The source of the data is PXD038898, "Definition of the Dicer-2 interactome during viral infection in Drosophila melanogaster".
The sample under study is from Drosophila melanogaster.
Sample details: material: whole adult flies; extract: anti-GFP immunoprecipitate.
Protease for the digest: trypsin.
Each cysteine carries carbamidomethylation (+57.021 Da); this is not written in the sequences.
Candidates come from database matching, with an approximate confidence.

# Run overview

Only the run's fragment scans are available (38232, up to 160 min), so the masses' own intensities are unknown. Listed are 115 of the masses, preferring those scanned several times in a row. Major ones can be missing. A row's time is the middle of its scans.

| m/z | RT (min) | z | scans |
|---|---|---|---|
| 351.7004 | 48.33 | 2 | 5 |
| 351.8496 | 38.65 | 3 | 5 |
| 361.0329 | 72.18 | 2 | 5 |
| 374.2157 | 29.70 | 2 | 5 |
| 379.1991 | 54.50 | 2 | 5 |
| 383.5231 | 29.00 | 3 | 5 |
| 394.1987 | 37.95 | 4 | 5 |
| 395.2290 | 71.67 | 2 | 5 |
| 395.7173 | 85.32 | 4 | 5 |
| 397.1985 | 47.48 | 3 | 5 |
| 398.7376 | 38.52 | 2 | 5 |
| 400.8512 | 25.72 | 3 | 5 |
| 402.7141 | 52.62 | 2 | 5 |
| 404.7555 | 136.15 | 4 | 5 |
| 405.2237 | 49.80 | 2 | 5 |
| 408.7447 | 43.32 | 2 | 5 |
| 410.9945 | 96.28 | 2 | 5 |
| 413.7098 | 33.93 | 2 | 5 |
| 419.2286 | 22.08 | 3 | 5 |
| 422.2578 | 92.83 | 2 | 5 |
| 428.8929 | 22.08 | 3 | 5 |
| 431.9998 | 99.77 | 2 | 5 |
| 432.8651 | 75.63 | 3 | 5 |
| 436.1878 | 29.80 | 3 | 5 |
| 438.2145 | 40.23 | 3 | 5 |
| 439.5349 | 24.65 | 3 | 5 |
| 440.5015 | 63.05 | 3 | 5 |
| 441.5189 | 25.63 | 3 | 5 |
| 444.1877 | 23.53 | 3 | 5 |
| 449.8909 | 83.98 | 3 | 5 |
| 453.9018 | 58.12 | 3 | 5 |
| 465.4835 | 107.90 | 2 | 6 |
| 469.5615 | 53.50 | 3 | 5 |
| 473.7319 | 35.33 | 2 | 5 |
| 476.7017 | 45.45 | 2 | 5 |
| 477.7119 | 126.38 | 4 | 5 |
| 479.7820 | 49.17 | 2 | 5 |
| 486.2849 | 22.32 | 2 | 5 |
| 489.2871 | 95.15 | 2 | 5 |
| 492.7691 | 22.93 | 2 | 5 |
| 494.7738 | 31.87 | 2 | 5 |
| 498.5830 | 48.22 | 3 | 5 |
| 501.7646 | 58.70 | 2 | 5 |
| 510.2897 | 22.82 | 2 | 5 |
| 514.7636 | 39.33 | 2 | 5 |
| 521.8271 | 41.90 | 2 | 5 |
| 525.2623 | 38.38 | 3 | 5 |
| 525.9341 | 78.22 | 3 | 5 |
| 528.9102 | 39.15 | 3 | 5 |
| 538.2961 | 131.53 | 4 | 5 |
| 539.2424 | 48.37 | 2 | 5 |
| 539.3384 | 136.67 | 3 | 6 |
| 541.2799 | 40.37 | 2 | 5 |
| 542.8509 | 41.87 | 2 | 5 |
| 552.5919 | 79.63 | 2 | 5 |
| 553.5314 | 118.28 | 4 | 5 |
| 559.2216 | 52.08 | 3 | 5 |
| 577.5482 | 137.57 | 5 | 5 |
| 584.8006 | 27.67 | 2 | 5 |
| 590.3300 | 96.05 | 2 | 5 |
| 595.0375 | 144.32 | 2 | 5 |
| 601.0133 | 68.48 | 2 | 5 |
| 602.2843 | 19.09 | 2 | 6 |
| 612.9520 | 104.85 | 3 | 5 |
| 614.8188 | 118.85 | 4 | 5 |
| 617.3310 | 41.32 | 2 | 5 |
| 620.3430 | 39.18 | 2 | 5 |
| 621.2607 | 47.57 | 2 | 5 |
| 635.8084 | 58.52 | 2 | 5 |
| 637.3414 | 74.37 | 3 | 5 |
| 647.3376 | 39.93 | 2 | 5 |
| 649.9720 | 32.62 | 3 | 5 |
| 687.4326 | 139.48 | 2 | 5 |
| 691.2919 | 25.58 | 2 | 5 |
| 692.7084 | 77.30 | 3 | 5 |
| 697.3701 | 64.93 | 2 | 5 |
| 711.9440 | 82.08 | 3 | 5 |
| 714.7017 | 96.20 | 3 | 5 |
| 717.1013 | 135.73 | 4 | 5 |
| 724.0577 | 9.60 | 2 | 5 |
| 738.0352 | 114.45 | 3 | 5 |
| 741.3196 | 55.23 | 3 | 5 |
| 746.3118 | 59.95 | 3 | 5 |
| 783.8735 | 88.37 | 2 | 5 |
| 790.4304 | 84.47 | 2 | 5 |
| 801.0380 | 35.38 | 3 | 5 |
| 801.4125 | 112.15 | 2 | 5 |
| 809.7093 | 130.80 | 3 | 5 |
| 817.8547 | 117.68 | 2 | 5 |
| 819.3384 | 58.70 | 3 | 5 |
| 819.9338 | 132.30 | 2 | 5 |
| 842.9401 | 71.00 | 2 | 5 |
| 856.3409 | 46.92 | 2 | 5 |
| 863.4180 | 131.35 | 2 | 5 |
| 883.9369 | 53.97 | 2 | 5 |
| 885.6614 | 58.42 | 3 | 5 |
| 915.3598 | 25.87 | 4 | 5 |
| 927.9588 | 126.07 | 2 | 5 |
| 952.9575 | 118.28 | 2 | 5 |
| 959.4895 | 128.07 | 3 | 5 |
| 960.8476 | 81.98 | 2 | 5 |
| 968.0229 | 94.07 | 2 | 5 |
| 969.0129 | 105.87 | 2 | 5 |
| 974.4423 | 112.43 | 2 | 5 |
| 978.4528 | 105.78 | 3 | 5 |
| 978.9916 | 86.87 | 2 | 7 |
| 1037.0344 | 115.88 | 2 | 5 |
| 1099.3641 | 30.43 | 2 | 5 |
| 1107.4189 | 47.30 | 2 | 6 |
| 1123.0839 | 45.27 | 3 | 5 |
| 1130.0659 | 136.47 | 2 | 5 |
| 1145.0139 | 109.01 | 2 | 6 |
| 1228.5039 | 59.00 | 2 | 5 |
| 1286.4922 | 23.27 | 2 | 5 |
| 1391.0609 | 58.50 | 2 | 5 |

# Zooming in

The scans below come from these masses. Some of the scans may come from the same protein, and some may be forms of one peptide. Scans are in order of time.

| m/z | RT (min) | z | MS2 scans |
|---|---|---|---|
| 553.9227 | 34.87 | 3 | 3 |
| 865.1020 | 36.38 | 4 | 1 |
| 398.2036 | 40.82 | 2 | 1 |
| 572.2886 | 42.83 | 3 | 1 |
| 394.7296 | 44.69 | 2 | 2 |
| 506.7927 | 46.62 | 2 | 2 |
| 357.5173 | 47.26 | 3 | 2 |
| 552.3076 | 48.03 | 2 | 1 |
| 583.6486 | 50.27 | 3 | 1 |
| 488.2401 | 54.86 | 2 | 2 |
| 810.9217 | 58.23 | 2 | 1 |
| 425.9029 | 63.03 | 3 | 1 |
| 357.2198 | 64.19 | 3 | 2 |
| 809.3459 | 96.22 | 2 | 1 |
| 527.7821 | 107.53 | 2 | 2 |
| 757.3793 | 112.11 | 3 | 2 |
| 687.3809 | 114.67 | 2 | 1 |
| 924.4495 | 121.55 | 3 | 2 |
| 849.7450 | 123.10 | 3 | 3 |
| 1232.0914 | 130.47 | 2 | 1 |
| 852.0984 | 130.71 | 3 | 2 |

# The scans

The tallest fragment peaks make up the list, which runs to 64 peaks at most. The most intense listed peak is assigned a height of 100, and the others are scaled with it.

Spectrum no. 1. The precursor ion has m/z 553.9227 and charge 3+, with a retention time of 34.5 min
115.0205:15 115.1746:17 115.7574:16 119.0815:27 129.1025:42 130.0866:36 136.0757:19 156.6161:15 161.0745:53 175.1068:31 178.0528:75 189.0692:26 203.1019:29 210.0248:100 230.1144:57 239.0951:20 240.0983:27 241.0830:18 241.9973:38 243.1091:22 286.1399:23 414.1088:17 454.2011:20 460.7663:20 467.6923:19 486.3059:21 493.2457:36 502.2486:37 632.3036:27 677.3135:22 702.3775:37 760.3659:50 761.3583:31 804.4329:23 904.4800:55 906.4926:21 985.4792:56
Best candidate: GMTQEQPEEKPEEK
Probability correct: 0.90
Protein: Serine/threonine-protein kinase PITSLRE (Pitslre, Q9VPC0)
Ions assigned:
y1-H2O	129.1025
y1-NH3	130.0866
a2	161.0745
b2	189.0692
y3++	203.1019
y8++	493.2457
y4	502.2486
y11-NH3++	677.3135
y8	985.4792

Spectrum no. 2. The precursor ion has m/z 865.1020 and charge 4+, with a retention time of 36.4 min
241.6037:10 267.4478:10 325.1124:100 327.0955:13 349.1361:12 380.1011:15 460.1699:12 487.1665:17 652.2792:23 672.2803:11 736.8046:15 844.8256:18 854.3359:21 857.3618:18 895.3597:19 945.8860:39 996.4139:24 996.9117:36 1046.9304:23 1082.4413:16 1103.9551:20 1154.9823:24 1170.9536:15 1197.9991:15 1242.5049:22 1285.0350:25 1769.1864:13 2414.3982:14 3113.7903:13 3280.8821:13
Best candidate: DVSQSDEQSSSTNTTTTTDHTNHESDTDSDSK
Probability correct: 0.90
Protein: 2-oxoglutarate dehydrogenase, mitochondrial (Ogdh1, A8JNU6)
Ions assigned:
QSDE internal	460.1699
y6	652.2792
y13++	736.8046
y15++	844.8256
y8	854.3359
y16++	895.3597
y17++	945.8860
y18++	996.4139
y18++ 13C	996.9117
y19++	1046.9304
y20++	1103.9551
y22++	1197.9991
y24++	1285.0350

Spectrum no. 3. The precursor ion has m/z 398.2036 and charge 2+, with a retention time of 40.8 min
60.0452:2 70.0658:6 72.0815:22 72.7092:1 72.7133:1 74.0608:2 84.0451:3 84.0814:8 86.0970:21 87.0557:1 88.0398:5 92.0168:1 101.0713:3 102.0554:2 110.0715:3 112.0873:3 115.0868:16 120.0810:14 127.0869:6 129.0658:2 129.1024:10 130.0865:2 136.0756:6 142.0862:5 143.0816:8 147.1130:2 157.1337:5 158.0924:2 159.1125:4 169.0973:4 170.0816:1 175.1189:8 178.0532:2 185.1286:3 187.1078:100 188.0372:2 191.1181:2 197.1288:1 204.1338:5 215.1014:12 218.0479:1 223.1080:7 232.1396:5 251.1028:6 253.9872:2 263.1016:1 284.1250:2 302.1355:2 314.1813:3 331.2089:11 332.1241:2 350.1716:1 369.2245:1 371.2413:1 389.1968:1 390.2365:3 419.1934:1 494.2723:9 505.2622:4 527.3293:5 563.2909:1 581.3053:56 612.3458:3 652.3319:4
Best candidate: DVSYVGR
Probability correct: 0.99
Protein: a variant or close relative of 2-oxoglutarate dehydrogenase, mitochondrial (Ogdh1, A8JNU6)
Ions assigned:
S immonium	60.0452
V immonium	72.0815
a1	88.0398
R-NH3 immonium	112.0873
Y immonium	136.0756
y1-NH3	158.0924
y1	175.1189
a2	187.1078
b2	215.1014
SY-CO internal	223.1080
y2	232.1396
SY internal	251.1028
b3-H2O	284.1250
b3	302.1355
y3-NH3	314.1813
y3	331.2089
VSY internal	350.1716
p-H2O++	389.1968
y4	494.2723
y5-H2O	563.2909
y5	581.3053

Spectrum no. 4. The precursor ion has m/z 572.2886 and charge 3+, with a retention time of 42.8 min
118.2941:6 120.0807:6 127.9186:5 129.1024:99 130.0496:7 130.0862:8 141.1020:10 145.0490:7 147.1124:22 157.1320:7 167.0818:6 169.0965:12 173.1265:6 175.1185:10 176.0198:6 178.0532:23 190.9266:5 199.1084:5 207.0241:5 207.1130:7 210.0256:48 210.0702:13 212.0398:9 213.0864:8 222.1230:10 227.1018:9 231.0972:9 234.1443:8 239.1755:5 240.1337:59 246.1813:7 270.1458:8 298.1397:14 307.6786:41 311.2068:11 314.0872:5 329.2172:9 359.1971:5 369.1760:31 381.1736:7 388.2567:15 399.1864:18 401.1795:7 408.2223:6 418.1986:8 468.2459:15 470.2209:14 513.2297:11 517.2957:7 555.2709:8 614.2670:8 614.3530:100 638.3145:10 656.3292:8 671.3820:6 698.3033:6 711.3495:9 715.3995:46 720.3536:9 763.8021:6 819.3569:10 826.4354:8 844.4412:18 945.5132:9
Best candidate: EKPATENTETPEAAVK
Probability correct: 0.99
Protein: AT18503p (CG11184, Q6NN82)
Ions assigned:
y1-H2O	129.1024
y1-NH3	130.0862
y1	147.1124
b3-H2O++	169.0965
TP internal	199.1084
TE-H2O internal	213.0864
PE internal	227.1018
TE internal	231.0972
b2-H2O	240.1337
y2	246.1813
PAT internal	270.1458
PEA internal	298.1397
y6++	307.6786
PEAA internal	369.1760
y4	388.2567
PATE internal	399.1864
b4-H2O	408.2223
PEAAV internal	468.2459
PATEN internal	513.2297
y5	517.2957
y6	614.3530
b6-H2O	638.3145
b6	656.3292
y7	715.3995
y14-H2O++	720.3536
y8-H2O	826.4354
y8	844.4412

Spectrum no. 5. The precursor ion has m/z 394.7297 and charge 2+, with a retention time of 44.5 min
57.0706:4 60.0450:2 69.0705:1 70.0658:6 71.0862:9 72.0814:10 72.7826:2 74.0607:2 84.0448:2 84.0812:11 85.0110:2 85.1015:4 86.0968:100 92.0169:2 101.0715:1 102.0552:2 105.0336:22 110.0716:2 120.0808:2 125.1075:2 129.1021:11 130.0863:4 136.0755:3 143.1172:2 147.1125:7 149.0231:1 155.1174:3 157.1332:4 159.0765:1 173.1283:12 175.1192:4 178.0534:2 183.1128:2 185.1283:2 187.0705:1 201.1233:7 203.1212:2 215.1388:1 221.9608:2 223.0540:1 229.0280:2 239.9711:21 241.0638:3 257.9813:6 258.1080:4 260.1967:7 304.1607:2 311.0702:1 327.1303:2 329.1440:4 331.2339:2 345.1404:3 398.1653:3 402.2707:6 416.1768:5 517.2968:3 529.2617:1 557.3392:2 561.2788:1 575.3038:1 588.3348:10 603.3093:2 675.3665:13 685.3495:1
Best candidate: LSADAALK
Probability correct: 0.99
Protein: Serine/threonine-protein kinase PITSLRE (Pitslre, Q9VPC0)
Ions assigned:
S immonium	60.0450
K-NH3 immonium	84.0812
L/I immonium	86.0968
y1-H2O	129.1021
y1-NH3	130.0863
y1	147.1125
AL-CO internal	157.1332
SA internal	159.0765
a2	173.1283
b2-H2O	183.1128
AL internal	185.1283
AD internal	187.0705
b2	201.1233
ADA internal	258.1080
y2	260.1967
ADAA internal	329.1440
y3	331.2339
SADA internal	345.1404
y4	402.2707
y5	517.2968
b6	529.2617
y6	588.3348
y7	675.3665

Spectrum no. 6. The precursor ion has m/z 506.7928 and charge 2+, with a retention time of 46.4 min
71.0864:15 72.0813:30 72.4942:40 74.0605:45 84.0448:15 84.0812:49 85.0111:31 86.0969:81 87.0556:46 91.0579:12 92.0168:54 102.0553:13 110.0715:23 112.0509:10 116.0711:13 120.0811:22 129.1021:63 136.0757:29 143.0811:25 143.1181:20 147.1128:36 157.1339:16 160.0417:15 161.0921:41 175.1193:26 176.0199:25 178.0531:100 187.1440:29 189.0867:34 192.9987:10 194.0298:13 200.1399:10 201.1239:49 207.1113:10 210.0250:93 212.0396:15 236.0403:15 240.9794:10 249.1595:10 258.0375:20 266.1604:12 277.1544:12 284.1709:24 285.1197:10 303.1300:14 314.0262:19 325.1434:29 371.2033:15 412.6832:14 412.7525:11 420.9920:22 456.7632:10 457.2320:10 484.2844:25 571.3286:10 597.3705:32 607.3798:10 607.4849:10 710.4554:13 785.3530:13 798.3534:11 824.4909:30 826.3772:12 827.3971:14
Best candidate: TSNLLLSHK
Probability correct: 0.99
Protein: Serine/threonine-protein kinase PITSLRE (Pitslre, Q9VPC0)
Ions assigned:
a1	74.0605
K-NH3 immonium	84.0812
L/I immonium	86.0969
N immonium	87.0556
H immonium	110.0715
y1-H2O	129.1021
y1	147.1128
a2	161.0921
b2	189.0867
y2-H2O	266.1604
y2	284.1709
b3-H2O	285.1197
b3	303.1300
y3	371.2033
y7++	412.7525
y4	484.2844
y5	597.3705
y6	710.4554
y7	824.4909

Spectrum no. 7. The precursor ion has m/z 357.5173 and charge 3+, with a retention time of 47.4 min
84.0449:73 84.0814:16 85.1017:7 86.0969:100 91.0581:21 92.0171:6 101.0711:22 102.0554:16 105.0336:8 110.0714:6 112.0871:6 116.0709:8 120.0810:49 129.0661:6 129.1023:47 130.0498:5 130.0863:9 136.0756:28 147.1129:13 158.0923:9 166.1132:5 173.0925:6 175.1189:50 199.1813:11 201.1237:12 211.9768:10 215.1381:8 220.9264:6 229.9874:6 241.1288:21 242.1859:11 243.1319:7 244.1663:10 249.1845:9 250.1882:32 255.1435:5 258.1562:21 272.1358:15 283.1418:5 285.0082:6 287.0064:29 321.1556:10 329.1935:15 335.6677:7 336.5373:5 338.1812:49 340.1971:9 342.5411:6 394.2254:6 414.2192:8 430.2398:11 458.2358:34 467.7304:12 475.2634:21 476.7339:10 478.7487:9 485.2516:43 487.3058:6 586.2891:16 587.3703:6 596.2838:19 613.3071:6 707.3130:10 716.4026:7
Best candidate: TRAEQFYR
Probability correct: 0.99
Protein: 2-oxoglutarate dehydrogenase, mitochondrial (Ogdh1, A8JNU6)
Ions assigned:
E-H2O immonium	84.0449
Q immonium	101.0711
E immonium	102.0554
R-NH3 immonium	112.0871
F immonium	120.0810
Y immonium	136.0756
y1-NH3	158.0923
y1	175.1189
b2-NH3	241.1288
y3++	243.1319
b2	258.1562
y2-NH3	321.1556
b3	329.1935
y2	338.1812
a4	430.2398
b4	458.2358
y7-NH3++	476.7339
y3	485.2516
b5	586.2891
y4-NH3	596.2838
y4	613.3071

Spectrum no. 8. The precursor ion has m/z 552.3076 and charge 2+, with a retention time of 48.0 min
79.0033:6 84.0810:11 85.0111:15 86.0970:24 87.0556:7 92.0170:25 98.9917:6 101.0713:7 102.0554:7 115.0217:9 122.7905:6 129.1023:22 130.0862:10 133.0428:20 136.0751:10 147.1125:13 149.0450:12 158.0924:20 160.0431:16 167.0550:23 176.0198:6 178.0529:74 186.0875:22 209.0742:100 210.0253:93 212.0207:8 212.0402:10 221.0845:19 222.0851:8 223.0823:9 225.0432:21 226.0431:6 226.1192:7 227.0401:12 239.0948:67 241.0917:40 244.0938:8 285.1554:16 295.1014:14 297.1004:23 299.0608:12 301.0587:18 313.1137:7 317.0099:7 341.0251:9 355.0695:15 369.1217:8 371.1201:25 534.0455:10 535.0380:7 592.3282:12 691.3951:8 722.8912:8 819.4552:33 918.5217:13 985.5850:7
Best candidate: NAVGAVSSATVK
Probability correct: 0.80
Other candidates: other, 0.20
Protein: Mitochondrial import receptor subunit TOM22 homolog (mge, Q9VZL1), if the peptide is right
Ions assigned:
K-NH3 immonium	84.0810
a1	87.0556
y1-H2O	129.1023
y1-NH3	130.0862
y1	147.1125
a2	158.0924
b2	186.0875
b3	285.1554
y6	592.3282
y7	691.3951
y9	819.4552
y10	918.5217

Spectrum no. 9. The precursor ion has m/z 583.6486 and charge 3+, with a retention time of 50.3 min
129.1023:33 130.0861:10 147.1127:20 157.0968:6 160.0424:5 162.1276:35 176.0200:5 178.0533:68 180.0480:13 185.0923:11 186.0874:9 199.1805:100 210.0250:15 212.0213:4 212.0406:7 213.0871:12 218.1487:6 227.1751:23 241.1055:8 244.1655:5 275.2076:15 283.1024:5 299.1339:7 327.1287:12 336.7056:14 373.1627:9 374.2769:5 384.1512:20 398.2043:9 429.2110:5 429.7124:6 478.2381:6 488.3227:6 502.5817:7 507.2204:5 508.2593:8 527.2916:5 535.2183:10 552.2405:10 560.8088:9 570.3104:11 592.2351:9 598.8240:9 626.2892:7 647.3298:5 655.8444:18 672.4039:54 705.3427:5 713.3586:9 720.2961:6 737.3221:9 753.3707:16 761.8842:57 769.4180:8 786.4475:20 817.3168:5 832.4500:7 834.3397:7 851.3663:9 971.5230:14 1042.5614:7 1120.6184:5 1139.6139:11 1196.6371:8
Best candidate: IIPDNGPAGQNPSNVKK
Probability correct: 0.99
Protein: 2-oxoglutarate dehydrogenase, mitochondrial (Ogdh1, A8JNU6)
Ions assigned:
y1-H2O	129.1023
y1-NH3	130.0861
y1	147.1127
PS-CO internal	157.0968
PS internal	185.0923
GQ internal	186.0874
a2	199.1805
PD internal	213.0871
b2	227.1751
y2	275.2076
NPS internal	299.1339
PDN internal	327.1287
y6++	336.7056
y3	374.2769
PDNG internal	384.1512
PSNV internal	398.2043
y4	488.3227
y15+++	508.2593
PDNGPA internal	552.2405
y11++	570.3104
y12++	598.8240
y13-NH3++	647.3298
y13++	655.8444
y6	672.4039
y14++	713.3586
y15-NH3++	753.3707
y15++	761.8842
y7-NH3	769.4180
y7	786.4475
y9	971.5230
y10	1042.5614
y11	1139.6139
y12	1196.6371

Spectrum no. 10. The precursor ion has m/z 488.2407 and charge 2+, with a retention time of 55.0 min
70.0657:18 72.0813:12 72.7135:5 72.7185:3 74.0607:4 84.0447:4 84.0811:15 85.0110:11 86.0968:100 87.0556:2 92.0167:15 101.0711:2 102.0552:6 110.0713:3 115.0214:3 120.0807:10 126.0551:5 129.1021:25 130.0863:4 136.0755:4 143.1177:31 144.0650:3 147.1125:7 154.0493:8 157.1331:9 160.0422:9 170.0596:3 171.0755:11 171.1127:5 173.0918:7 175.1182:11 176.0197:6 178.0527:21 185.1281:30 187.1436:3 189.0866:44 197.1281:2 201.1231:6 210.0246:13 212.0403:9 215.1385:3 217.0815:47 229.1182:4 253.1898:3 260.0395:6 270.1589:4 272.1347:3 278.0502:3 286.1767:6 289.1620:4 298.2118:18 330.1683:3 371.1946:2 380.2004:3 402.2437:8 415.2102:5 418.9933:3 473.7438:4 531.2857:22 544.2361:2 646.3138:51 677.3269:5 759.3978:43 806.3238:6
Best candidate: SEIDELNR
Probability correct: 0.99
Protein: Serine/threonine-protein kinase PITSLRE (Pitslre, Q9VPC0)
Ions assigned:
E-H2O immonium	84.0447
L/I immonium	86.0968
N immonium	87.0556
E immonium	102.0552
y1	175.1182
a2	189.0866
ID-CO internal	201.1231
b2	217.0815
ID internal	229.1182
y2-NH3	272.1347
y2	289.1620
b3	330.1683
y6-H2O++	371.1946
y6++	380.2004
y3	402.2437
y4	531.2857
y5	646.3138
y6	759.3978

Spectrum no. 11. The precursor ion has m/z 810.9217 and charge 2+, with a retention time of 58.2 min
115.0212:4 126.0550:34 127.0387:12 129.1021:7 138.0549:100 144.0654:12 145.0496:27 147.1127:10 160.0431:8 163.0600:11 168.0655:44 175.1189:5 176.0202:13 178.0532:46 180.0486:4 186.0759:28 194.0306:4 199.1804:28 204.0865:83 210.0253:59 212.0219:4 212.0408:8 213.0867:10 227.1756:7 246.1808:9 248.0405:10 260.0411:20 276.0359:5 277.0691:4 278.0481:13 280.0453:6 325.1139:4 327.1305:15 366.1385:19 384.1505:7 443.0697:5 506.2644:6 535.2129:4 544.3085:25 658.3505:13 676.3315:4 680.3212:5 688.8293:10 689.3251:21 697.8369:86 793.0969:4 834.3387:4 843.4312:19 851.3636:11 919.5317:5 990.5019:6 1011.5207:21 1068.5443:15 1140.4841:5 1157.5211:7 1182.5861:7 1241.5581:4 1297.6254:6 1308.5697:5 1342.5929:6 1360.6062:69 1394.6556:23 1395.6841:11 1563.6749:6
Compared with scan 9, this peptide measures about 128.10 Da lighter. Shared peaks include that scan's b2 and y1. Shifted by that mass: that scan's y3 to 246.1808 (y2 here), y6 to 544.3085 (y5 here), y7 to 658.3505 (y6 here), y9 to 843.4312 (y8 here), y11 to 1011.5207 (y10 here).
Best candidate: IIPDNGPAGQNPSNVK
Probability correct: 0.99
Protein: 2-oxoglutarate dehydrogenase, mitochondrial (Ogdh1, A8JNU6)
Ions assigned:
y1-H2O	129.1021
y1	147.1127
a2	199.1804
b2	227.1756
y2	246.1808
PDN internal	327.1305
PDNG internal	384.1505
y10++	506.2644
y5	544.3085
y6	658.3505
y14-H2O++	688.8293
y14-NH3++	689.3251
y14++	697.8369
y8	843.4312
y10	1011.5207
y11	1068.5443
y12	1182.5861
y14	1394.6556

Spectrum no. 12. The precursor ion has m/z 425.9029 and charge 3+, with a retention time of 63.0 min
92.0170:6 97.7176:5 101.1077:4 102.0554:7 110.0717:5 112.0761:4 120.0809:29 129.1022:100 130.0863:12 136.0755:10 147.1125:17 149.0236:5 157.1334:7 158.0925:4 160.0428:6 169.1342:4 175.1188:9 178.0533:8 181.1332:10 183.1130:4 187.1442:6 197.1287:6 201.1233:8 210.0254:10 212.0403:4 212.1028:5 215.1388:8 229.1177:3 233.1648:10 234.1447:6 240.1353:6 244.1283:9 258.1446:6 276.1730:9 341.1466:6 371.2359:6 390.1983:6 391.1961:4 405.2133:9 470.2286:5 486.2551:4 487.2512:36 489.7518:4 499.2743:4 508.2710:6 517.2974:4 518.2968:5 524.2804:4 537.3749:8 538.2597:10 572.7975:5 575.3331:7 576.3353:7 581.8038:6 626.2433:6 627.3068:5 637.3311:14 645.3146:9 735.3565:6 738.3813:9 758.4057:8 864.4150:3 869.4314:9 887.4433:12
Best candidate: IFKELGTPNEK
Probability correct: 0.99
Protein: Serine/threonine-protein kinase PITSLRE (Pitslre, Q9VPC0)
Ions assigned:
K immonium	101.1077
E immonium	102.0554
F immonium	120.0809
y1-H2O	129.1022
y1-NH3	130.0863
y1	147.1125
a2	233.1648
y4++	244.1283
y2-H2O	258.1446
PNE internal	341.1466
y3	390.1983
FKE internal	405.2133
y4-NH3	470.2286
y4	487.2512
y9-H2O++	499.2743
y9++	508.2710
b4	518.2968
y10-H2O++	572.7975
y10++	581.8038
y6-H2O	627.3068
y6	645.3146
y7	758.4057
y8-H2O	869.4314
y8	887.4433

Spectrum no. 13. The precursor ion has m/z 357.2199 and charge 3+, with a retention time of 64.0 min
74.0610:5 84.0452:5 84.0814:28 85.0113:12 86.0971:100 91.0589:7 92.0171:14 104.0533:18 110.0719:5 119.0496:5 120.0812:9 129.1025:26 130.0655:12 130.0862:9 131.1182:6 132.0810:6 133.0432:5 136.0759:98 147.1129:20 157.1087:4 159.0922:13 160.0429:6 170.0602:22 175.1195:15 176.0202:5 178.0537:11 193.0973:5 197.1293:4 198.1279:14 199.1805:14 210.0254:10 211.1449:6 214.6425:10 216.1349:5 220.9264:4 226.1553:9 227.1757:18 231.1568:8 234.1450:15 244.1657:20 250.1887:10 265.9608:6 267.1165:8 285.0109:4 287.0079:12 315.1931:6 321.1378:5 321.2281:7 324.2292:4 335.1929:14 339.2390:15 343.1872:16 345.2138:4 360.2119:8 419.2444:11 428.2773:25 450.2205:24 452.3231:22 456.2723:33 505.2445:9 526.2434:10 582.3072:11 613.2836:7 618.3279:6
Best candidate: KPLILCTPK
Probability correct: 0.99
Protein: 2-oxoglutarate dehydrogenase, mitochondrial (Ogdh1, A8JNU6)
Ions assigned:
y1++	74.0610
K-NH3 immonium	84.0814
L/I immonium	86.0971
y1-H2O	129.1025
y1-NH3	130.0862
C(cam) immonium	133.0432
y1	147.1129
b2	226.1553
y2	244.1657
b3-H2O	321.2281
PLI internal	324.2292
b3	339.2390
y3	345.2138
b4	452.3231
y4	505.2445
y5	618.3279
Further peaks fit a co-eluting peptide: RWIYDTSK (3+, m/z 356.85): y2 234.1450, y3 335.1929, b2 343.1872, y4 450.2205, b3 456.2723, y5 613.2836

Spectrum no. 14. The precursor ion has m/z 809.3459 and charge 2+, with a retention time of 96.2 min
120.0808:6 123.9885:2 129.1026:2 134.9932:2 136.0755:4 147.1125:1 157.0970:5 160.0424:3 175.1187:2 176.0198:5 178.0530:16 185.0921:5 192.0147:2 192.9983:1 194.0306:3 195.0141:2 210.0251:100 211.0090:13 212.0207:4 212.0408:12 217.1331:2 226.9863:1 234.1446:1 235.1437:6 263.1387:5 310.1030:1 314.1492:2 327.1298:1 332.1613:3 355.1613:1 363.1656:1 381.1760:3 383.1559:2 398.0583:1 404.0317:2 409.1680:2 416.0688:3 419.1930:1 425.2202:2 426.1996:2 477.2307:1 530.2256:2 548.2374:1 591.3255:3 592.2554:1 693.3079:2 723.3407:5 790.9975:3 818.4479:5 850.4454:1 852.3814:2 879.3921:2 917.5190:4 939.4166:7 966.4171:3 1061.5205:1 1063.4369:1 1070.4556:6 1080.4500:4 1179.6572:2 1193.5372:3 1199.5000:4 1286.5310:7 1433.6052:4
Best candidate: SPFSEMSEGSEFQR
Probability correct: 0.99
Protein: 2-oxoglutarate dehydrogenase, mitochondrial (Ogdh1, A8JNU6)
Ions assigned:
F immonium	120.0808
a2	157.0970
y1	175.1187
b2	185.0921
b3-H2O	314.1492
b3	332.1613
b4	419.1930
b5-H2O	530.2256
b5	548.2374
y6	723.3407
y7	852.3814
y8	939.4166
y9	1070.4556
y10	1199.5000
y11	1286.5310
y12	1433.6052

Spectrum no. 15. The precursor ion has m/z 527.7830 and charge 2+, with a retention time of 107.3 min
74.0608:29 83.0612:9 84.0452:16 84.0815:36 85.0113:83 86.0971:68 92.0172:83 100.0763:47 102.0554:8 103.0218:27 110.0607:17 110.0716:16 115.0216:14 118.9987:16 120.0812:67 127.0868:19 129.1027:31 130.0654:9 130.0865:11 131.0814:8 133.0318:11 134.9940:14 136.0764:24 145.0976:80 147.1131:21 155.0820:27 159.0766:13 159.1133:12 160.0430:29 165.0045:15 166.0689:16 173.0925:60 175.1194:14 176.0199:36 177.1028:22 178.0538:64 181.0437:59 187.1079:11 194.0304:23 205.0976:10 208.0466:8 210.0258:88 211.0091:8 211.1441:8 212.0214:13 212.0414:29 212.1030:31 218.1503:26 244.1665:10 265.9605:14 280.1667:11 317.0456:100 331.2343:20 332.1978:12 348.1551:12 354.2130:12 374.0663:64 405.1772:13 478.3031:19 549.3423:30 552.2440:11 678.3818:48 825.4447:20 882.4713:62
Best candidate: ATGFEAFLAK
Probability correct: 0.99
Protein: 2-oxoglutarate dehydrogenase, mitochondrial (Ogdh1, A8JNU6)
Ions assigned:
T immonium	74.0608
E-H2O immonium	84.0452
K-NH3 immonium	84.0815
L/I immonium	86.0971
E immonium	102.0554
F immonium	120.0812
y1-H2O	129.1027
y1-NH3	130.0865
a2	145.0976
y1	147.1131
b2-H2O	155.0820
b2	173.0925
b3-H2O	212.1030
y2	218.1503
y3	331.2343
AFL internal	332.1978
FEA internal	348.1551
GFEA internal	405.1772
y4	478.3031
y5	549.3423
y6	678.3818
y7	825.4447
y8	882.4713

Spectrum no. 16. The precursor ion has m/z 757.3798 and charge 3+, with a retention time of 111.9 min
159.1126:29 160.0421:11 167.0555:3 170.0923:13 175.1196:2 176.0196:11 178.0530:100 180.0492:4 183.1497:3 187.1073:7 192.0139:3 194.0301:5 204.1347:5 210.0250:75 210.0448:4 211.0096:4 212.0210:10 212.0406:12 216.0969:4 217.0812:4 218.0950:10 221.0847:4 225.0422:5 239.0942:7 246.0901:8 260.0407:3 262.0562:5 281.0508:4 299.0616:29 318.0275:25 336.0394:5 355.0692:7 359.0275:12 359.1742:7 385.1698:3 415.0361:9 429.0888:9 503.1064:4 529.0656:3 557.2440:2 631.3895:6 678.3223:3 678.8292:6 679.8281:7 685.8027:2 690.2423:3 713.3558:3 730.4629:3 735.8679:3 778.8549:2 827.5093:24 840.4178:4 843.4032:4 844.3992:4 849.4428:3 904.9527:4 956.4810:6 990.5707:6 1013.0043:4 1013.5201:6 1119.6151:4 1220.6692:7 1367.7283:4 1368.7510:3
Best candidate: NMLSQNSQFTEYPVSQLRK
Probability correct: 0.99
Protein: Serine/threonine-protein kinase PITSLRE (Pitslre, Q9VPC0)
Ions assigned:
a2	218.0950
b2	246.0901
b3	359.1742
b5-NH3	557.2440
y5	631.3895
y6	730.4629
y7	827.5093
y14-NH3++	840.4178
y16++	956.4810
y8	990.5707
y9	1119.6151
y10	1220.6692
y11	1367.7283

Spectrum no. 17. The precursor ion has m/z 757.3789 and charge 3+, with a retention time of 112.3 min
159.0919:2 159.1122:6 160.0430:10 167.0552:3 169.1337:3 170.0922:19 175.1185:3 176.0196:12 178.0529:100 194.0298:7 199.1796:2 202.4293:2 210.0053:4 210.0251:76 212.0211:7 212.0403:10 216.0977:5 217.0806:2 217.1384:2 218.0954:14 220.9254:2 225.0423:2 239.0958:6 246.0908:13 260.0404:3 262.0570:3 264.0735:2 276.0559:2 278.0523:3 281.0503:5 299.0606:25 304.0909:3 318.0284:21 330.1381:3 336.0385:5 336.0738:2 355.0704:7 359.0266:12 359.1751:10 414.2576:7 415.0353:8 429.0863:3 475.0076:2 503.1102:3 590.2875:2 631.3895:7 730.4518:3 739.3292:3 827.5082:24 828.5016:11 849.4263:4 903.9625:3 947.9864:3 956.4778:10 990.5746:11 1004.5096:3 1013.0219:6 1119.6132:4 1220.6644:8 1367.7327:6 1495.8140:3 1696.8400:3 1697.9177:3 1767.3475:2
Same precursor as scan 16 and at about the same time. The peaks in common include scan 16's y5, y6, y7, y8, y9, y10, y11 and y16++.
Best candidate: NMLSQNSQFTEYPVSQLRK
Probability correct: 0.99
Protein: Serine/threonine-protein kinase PITSLRE (Pitslre, Q9VPC0)
Ions assigned:
a2	218.0954
b2	246.0908
SQN internal	330.1381
b3	359.1751
y7++	414.2576
y5	631.3895
y6	730.4518
y7	827.5082
y15-H2O++	903.9625
y16++	956.4778
y8	990.5746
y17-NH3++	1004.5096
y17++	1013.0219
y9	1119.6132
y10	1220.6644
y11	1367.7327

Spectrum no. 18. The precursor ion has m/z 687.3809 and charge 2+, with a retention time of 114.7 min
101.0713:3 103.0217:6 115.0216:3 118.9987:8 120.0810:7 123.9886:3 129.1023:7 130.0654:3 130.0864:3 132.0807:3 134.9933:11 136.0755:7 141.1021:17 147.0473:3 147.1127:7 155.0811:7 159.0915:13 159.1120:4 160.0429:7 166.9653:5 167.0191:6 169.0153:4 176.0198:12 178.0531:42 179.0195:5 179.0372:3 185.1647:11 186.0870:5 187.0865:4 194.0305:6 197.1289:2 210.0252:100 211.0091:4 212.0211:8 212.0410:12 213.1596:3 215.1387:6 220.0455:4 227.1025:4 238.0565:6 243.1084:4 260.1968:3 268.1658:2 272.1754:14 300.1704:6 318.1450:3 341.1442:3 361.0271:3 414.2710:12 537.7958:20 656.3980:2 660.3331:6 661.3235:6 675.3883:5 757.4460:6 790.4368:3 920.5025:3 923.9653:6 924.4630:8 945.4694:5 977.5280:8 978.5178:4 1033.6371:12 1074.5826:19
Best candidate: IWPGYTELPAVK
Probability correct: 0.90
Protein: Serine/threonine-protein kinase PITSLRE (Pitslre, Q9VPC0)
Ions assigned:
y1-H2O	129.1023
y1-NH3	130.0864
Y immonium	136.0755
y1	147.1127
W immonium	159.0915
PAV internal	268.1658
a2	272.1754
b2	300.1704
PGY internal	318.1450
y4	414.2710
y10++	537.7958
y6	656.3980
PGYTEL internal	661.3235
y7	757.4460
y8	920.5025
y9	977.5280
y10	1074.5826

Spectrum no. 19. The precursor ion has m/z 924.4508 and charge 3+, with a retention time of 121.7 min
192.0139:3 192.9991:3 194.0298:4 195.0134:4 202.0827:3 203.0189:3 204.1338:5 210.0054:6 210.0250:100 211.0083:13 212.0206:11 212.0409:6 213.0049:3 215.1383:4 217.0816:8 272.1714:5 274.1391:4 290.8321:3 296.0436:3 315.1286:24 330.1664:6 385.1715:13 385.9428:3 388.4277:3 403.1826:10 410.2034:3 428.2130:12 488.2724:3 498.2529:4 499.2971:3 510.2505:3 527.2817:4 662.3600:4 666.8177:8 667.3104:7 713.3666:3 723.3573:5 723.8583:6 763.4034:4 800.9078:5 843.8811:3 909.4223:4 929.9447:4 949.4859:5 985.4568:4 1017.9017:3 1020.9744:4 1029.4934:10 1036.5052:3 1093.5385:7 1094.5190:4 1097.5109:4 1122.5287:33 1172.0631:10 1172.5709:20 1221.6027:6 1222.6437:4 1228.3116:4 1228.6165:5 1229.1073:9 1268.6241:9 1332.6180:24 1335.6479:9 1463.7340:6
Best candidate: NAELVWAQEEHKNQGSWTYVQPR selected as M+1
Probability correct: 0.99
Protein: 2-oxoglutarate dehydrogenase, mitochondrial (Ogdh1, A8JNU6)
Ions assigned:
y2	272.1714
b3	315.1286
b4-H2O	410.2034
b4	428.2130
y4	499.2971
b5-NH3	510.2505
b5	527.2817
y5	662.3600
b6	713.3666
y12-NH3++	723.8583
y6	763.4034
y13++	800.9078
y15++	929.9447
y7	949.4859
y16-NH3++	985.4568
y17-NH3++	1020.9744
y17++	1029.4934
y9	1093.5385
y18++	1122.5287
y19++	1172.0631
y19++ 13C	1172.5709
y10	1221.6027
y20++	1228.6165
y20++ 13C	1229.1073
y11	1335.6479
y12	1463.7340

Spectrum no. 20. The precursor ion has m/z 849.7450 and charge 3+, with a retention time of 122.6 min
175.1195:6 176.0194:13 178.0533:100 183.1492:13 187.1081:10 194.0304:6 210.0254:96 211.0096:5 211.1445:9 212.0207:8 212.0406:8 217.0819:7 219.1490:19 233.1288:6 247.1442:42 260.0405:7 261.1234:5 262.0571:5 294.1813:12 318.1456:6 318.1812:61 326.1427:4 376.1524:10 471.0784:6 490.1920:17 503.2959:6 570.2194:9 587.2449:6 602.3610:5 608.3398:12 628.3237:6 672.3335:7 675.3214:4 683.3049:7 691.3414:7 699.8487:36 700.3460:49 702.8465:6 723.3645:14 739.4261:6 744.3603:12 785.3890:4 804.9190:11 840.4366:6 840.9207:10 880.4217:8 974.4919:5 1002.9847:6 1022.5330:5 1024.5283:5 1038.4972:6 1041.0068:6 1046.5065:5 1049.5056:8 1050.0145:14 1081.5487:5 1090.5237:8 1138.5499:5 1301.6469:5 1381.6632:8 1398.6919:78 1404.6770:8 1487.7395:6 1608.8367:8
Best candidate: VFAMPYDNPIPGYNNNHVNTLR selected as M+1
Probability correct: 0.65
Other candidates: VFAMPYDN[Deamidated]PIPGYNNNHVNTLR, 0.30
Deamidation and a 13C precursor both add about 1 Da.
Protein: Glycogen phosphorylase (Glyp, Q9XTL9)
Ions assigned (first sequence):
y1	175.1195
a2	219.1490
b2	247.1442
PGY internal	318.1456
b3	318.1812
PYD internal	376.1524
PYDN internal	490.1920
y4	503.2959
PYDNP internal	587.2449
y5	602.3610
y12-NH3++	691.3414
y12++	699.8487
y12++ 13C	700.3460
y6	739.4261
y14++	804.9190
y18-NH3++	1041.0068
y18++	1049.5056
y18++ 13C	1050.0145
y9	1081.5487
y11	1301.6469
y12-NH3	1381.6632
y12	1398.6919
y14	1608.8367

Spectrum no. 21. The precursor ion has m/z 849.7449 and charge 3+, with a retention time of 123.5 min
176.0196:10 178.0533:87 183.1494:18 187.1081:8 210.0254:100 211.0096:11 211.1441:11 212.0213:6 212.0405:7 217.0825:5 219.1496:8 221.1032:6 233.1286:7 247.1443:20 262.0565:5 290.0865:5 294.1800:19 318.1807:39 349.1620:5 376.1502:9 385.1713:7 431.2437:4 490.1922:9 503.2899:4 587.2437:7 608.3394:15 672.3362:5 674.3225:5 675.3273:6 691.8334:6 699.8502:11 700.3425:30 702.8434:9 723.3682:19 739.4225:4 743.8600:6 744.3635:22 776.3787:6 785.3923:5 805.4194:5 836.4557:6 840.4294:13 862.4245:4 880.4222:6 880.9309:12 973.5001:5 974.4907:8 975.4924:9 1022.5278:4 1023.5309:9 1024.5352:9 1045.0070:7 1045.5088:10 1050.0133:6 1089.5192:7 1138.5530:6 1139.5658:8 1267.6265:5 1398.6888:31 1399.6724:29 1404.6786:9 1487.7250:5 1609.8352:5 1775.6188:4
Best candidate: VFAMPYDNPIPGYNN[Deamidated]NHVNTLR
Probability correct: 0.35
Other candidates: VFAMPYDNPIPGYNNN[Deamidated]HVNTLR, 0.30; VFAMPYDNPIPGYN[Deamidated]NNHVNTLR, 0.20; other, 0.15
Localization is not certain.
Protein: Glycogen phosphorylase (Glyp, Q9XTL9)
Ions assigned (first sequence):
a2	219.1496
b2	247.1443
b3	318.1807
PYD internal	376.1502
PYDN internal	490.1922
y4	503.2899
PYDNP internal	587.2437
y12-NH3++	691.8334
y12++	700.3425
y6	739.4225
y14++	805.4194
y15++	862.4245
y18++	1050.0133
y12	1399.6724
y14	1609.8352

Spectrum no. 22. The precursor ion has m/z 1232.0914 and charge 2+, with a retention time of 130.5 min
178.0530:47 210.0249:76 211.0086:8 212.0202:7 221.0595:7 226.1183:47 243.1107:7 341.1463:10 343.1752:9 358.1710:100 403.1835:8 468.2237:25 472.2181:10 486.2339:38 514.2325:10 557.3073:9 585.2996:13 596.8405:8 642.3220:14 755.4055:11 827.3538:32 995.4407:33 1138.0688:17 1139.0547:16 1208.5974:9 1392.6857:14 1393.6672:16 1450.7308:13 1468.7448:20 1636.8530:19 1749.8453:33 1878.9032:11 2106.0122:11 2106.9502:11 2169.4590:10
Best candidate: EIWGVEPTWEKLPAPEDQPQN
Probability correct: 0.90
Protein: Glycogen phosphorylase (Glyp, Q9XTL9)
Ions assigned:
QP internal	226.1183
y2-H2O	243.1107
y3-NH3	341.1463
WGV internal	343.1752
y3	358.1710
b4-H2O	468.2237
WGVE internal	472.2181
b4	486.2339
EPTW internal	514.2325
a5	557.3073
b5	585.2996
PTWEK internal	642.3220
PTWEKL internal	755.4055
y7	827.3538
y9	995.4407
b12-H2O	1450.7308
b12	1468.7448
b14	1636.8530
y15	1749.8453
y16	1878.9032
b18	2106.0122

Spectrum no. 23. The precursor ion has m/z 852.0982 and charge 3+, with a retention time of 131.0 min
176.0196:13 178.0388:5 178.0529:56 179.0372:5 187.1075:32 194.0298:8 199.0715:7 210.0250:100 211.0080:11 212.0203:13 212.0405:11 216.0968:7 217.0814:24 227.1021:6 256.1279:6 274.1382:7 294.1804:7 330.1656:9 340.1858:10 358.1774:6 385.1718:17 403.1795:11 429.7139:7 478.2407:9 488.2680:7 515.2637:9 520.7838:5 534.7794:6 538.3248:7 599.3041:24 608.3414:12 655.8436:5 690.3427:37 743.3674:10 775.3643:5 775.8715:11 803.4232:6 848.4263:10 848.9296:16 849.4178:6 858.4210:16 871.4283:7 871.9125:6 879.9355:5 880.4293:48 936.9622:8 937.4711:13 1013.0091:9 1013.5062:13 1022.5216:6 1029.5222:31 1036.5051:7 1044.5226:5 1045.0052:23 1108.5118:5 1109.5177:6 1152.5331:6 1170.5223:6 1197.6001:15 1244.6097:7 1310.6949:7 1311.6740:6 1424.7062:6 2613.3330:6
Best candidate: GHNIAHLDPLEINTPELPGNSSTK
Probability correct: 0.90
Protein: 2-oxoglutarate dehydrogenase, mitochondrial (Ogdh1, A8JNU6)
Ions assigned:
PLE internal	340.1858
b8++	429.7139
b9++	478.2407
y10++	515.2637
b10++	534.7794
b11++	599.3041
b12++	655.8436
y7	690.3427
y8	803.4232
y16++	848.9296
b8	858.4210
b9-H2O	937.4711
y19-H2O++	1022.5216
y10	1029.5222
b11	1197.6001
y12	1244.6097
b12	1310.6949

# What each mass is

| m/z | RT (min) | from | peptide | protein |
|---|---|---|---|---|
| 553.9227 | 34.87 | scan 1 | GMTQEQPEEKPEEK | Pitslre |
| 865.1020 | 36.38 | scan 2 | DVSQSDEQSSSTNTTTTTDHTNHESDTDSDSK | Ogdh1 |
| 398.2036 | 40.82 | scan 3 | DVSYVGR | a variant or close relative of Ogdh1 |
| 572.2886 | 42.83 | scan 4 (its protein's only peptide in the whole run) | EKPATENTETPEAAVK | AT18503p (Q6NN82) (rests on one peptide) |
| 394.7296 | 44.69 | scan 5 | LSADAALK | Pitslre |
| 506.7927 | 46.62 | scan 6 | TSNLLLSHK | Pitslre |
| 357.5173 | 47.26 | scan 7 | TRAEQFYR | Ogdh1 |
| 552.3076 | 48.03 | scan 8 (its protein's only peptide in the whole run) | NAVGAVSSATVK (uncertain) | mge, if the peptide is right (rests on one peptide) |
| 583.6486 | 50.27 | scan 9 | IIPDNGPAGQNPSNVKK | Ogdh1 |
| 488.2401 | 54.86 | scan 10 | SEIDELNR | Pitslre |
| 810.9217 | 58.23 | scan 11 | IIPDNGPAGQNPSNVK | Ogdh1 |
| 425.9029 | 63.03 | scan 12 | IFKELGTPNEK | Pitslre |
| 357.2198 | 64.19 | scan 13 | KPLILCTPK | Ogdh1 |
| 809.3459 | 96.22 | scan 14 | SPFSEMSEGSEFQR | Ogdh1 |
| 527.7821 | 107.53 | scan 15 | ATGFEAFLAK | Ogdh1 |
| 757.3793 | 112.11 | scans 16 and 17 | NMLSQNSQFTEYPVSQLRK | Pitslre |
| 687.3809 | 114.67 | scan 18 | IWPGYTELPAVK | Pitslre |
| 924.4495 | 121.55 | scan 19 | NAELVWAQEEHKNQGSWTYVQPR selected as M+1 | Ogdh1 |
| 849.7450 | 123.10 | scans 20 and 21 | VFAMPYDNPIPGYNNNHVNTLR selected as M+1 (uncertain) | Glyp |
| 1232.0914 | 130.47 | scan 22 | EIWGVEPTWEKLPAPEDQPQN | Glyp |
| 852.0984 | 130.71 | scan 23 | GHNIAHLDPLEINTPELPGNSSTK | Ogdh1 |

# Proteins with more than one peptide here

- Scans 1, 5, 6, 10, 12, 16, 17 and 18: 7 peptides of Serine/threonine-protein kinase PITSLRE (Pitslre, Q9VPC0). These scans cover residues 508-521, 688-696, 765-814 and 840-847 of its 952 residues.
- Scans 2, 3, 7, 9, 11, 13, 14, 15, 19 and 23: 10 peptides of 2-oxoglutarate dehydrogenase, mitochondrial (Ogdh1, A8JNU6) or of its close relatives.
- Scans 20, 21 and 22: 2 peptides of Glycogen phosphorylase (Glyp, Q9XTL9). These scans cover residues 222-243 and 824-844 of its 844 residues.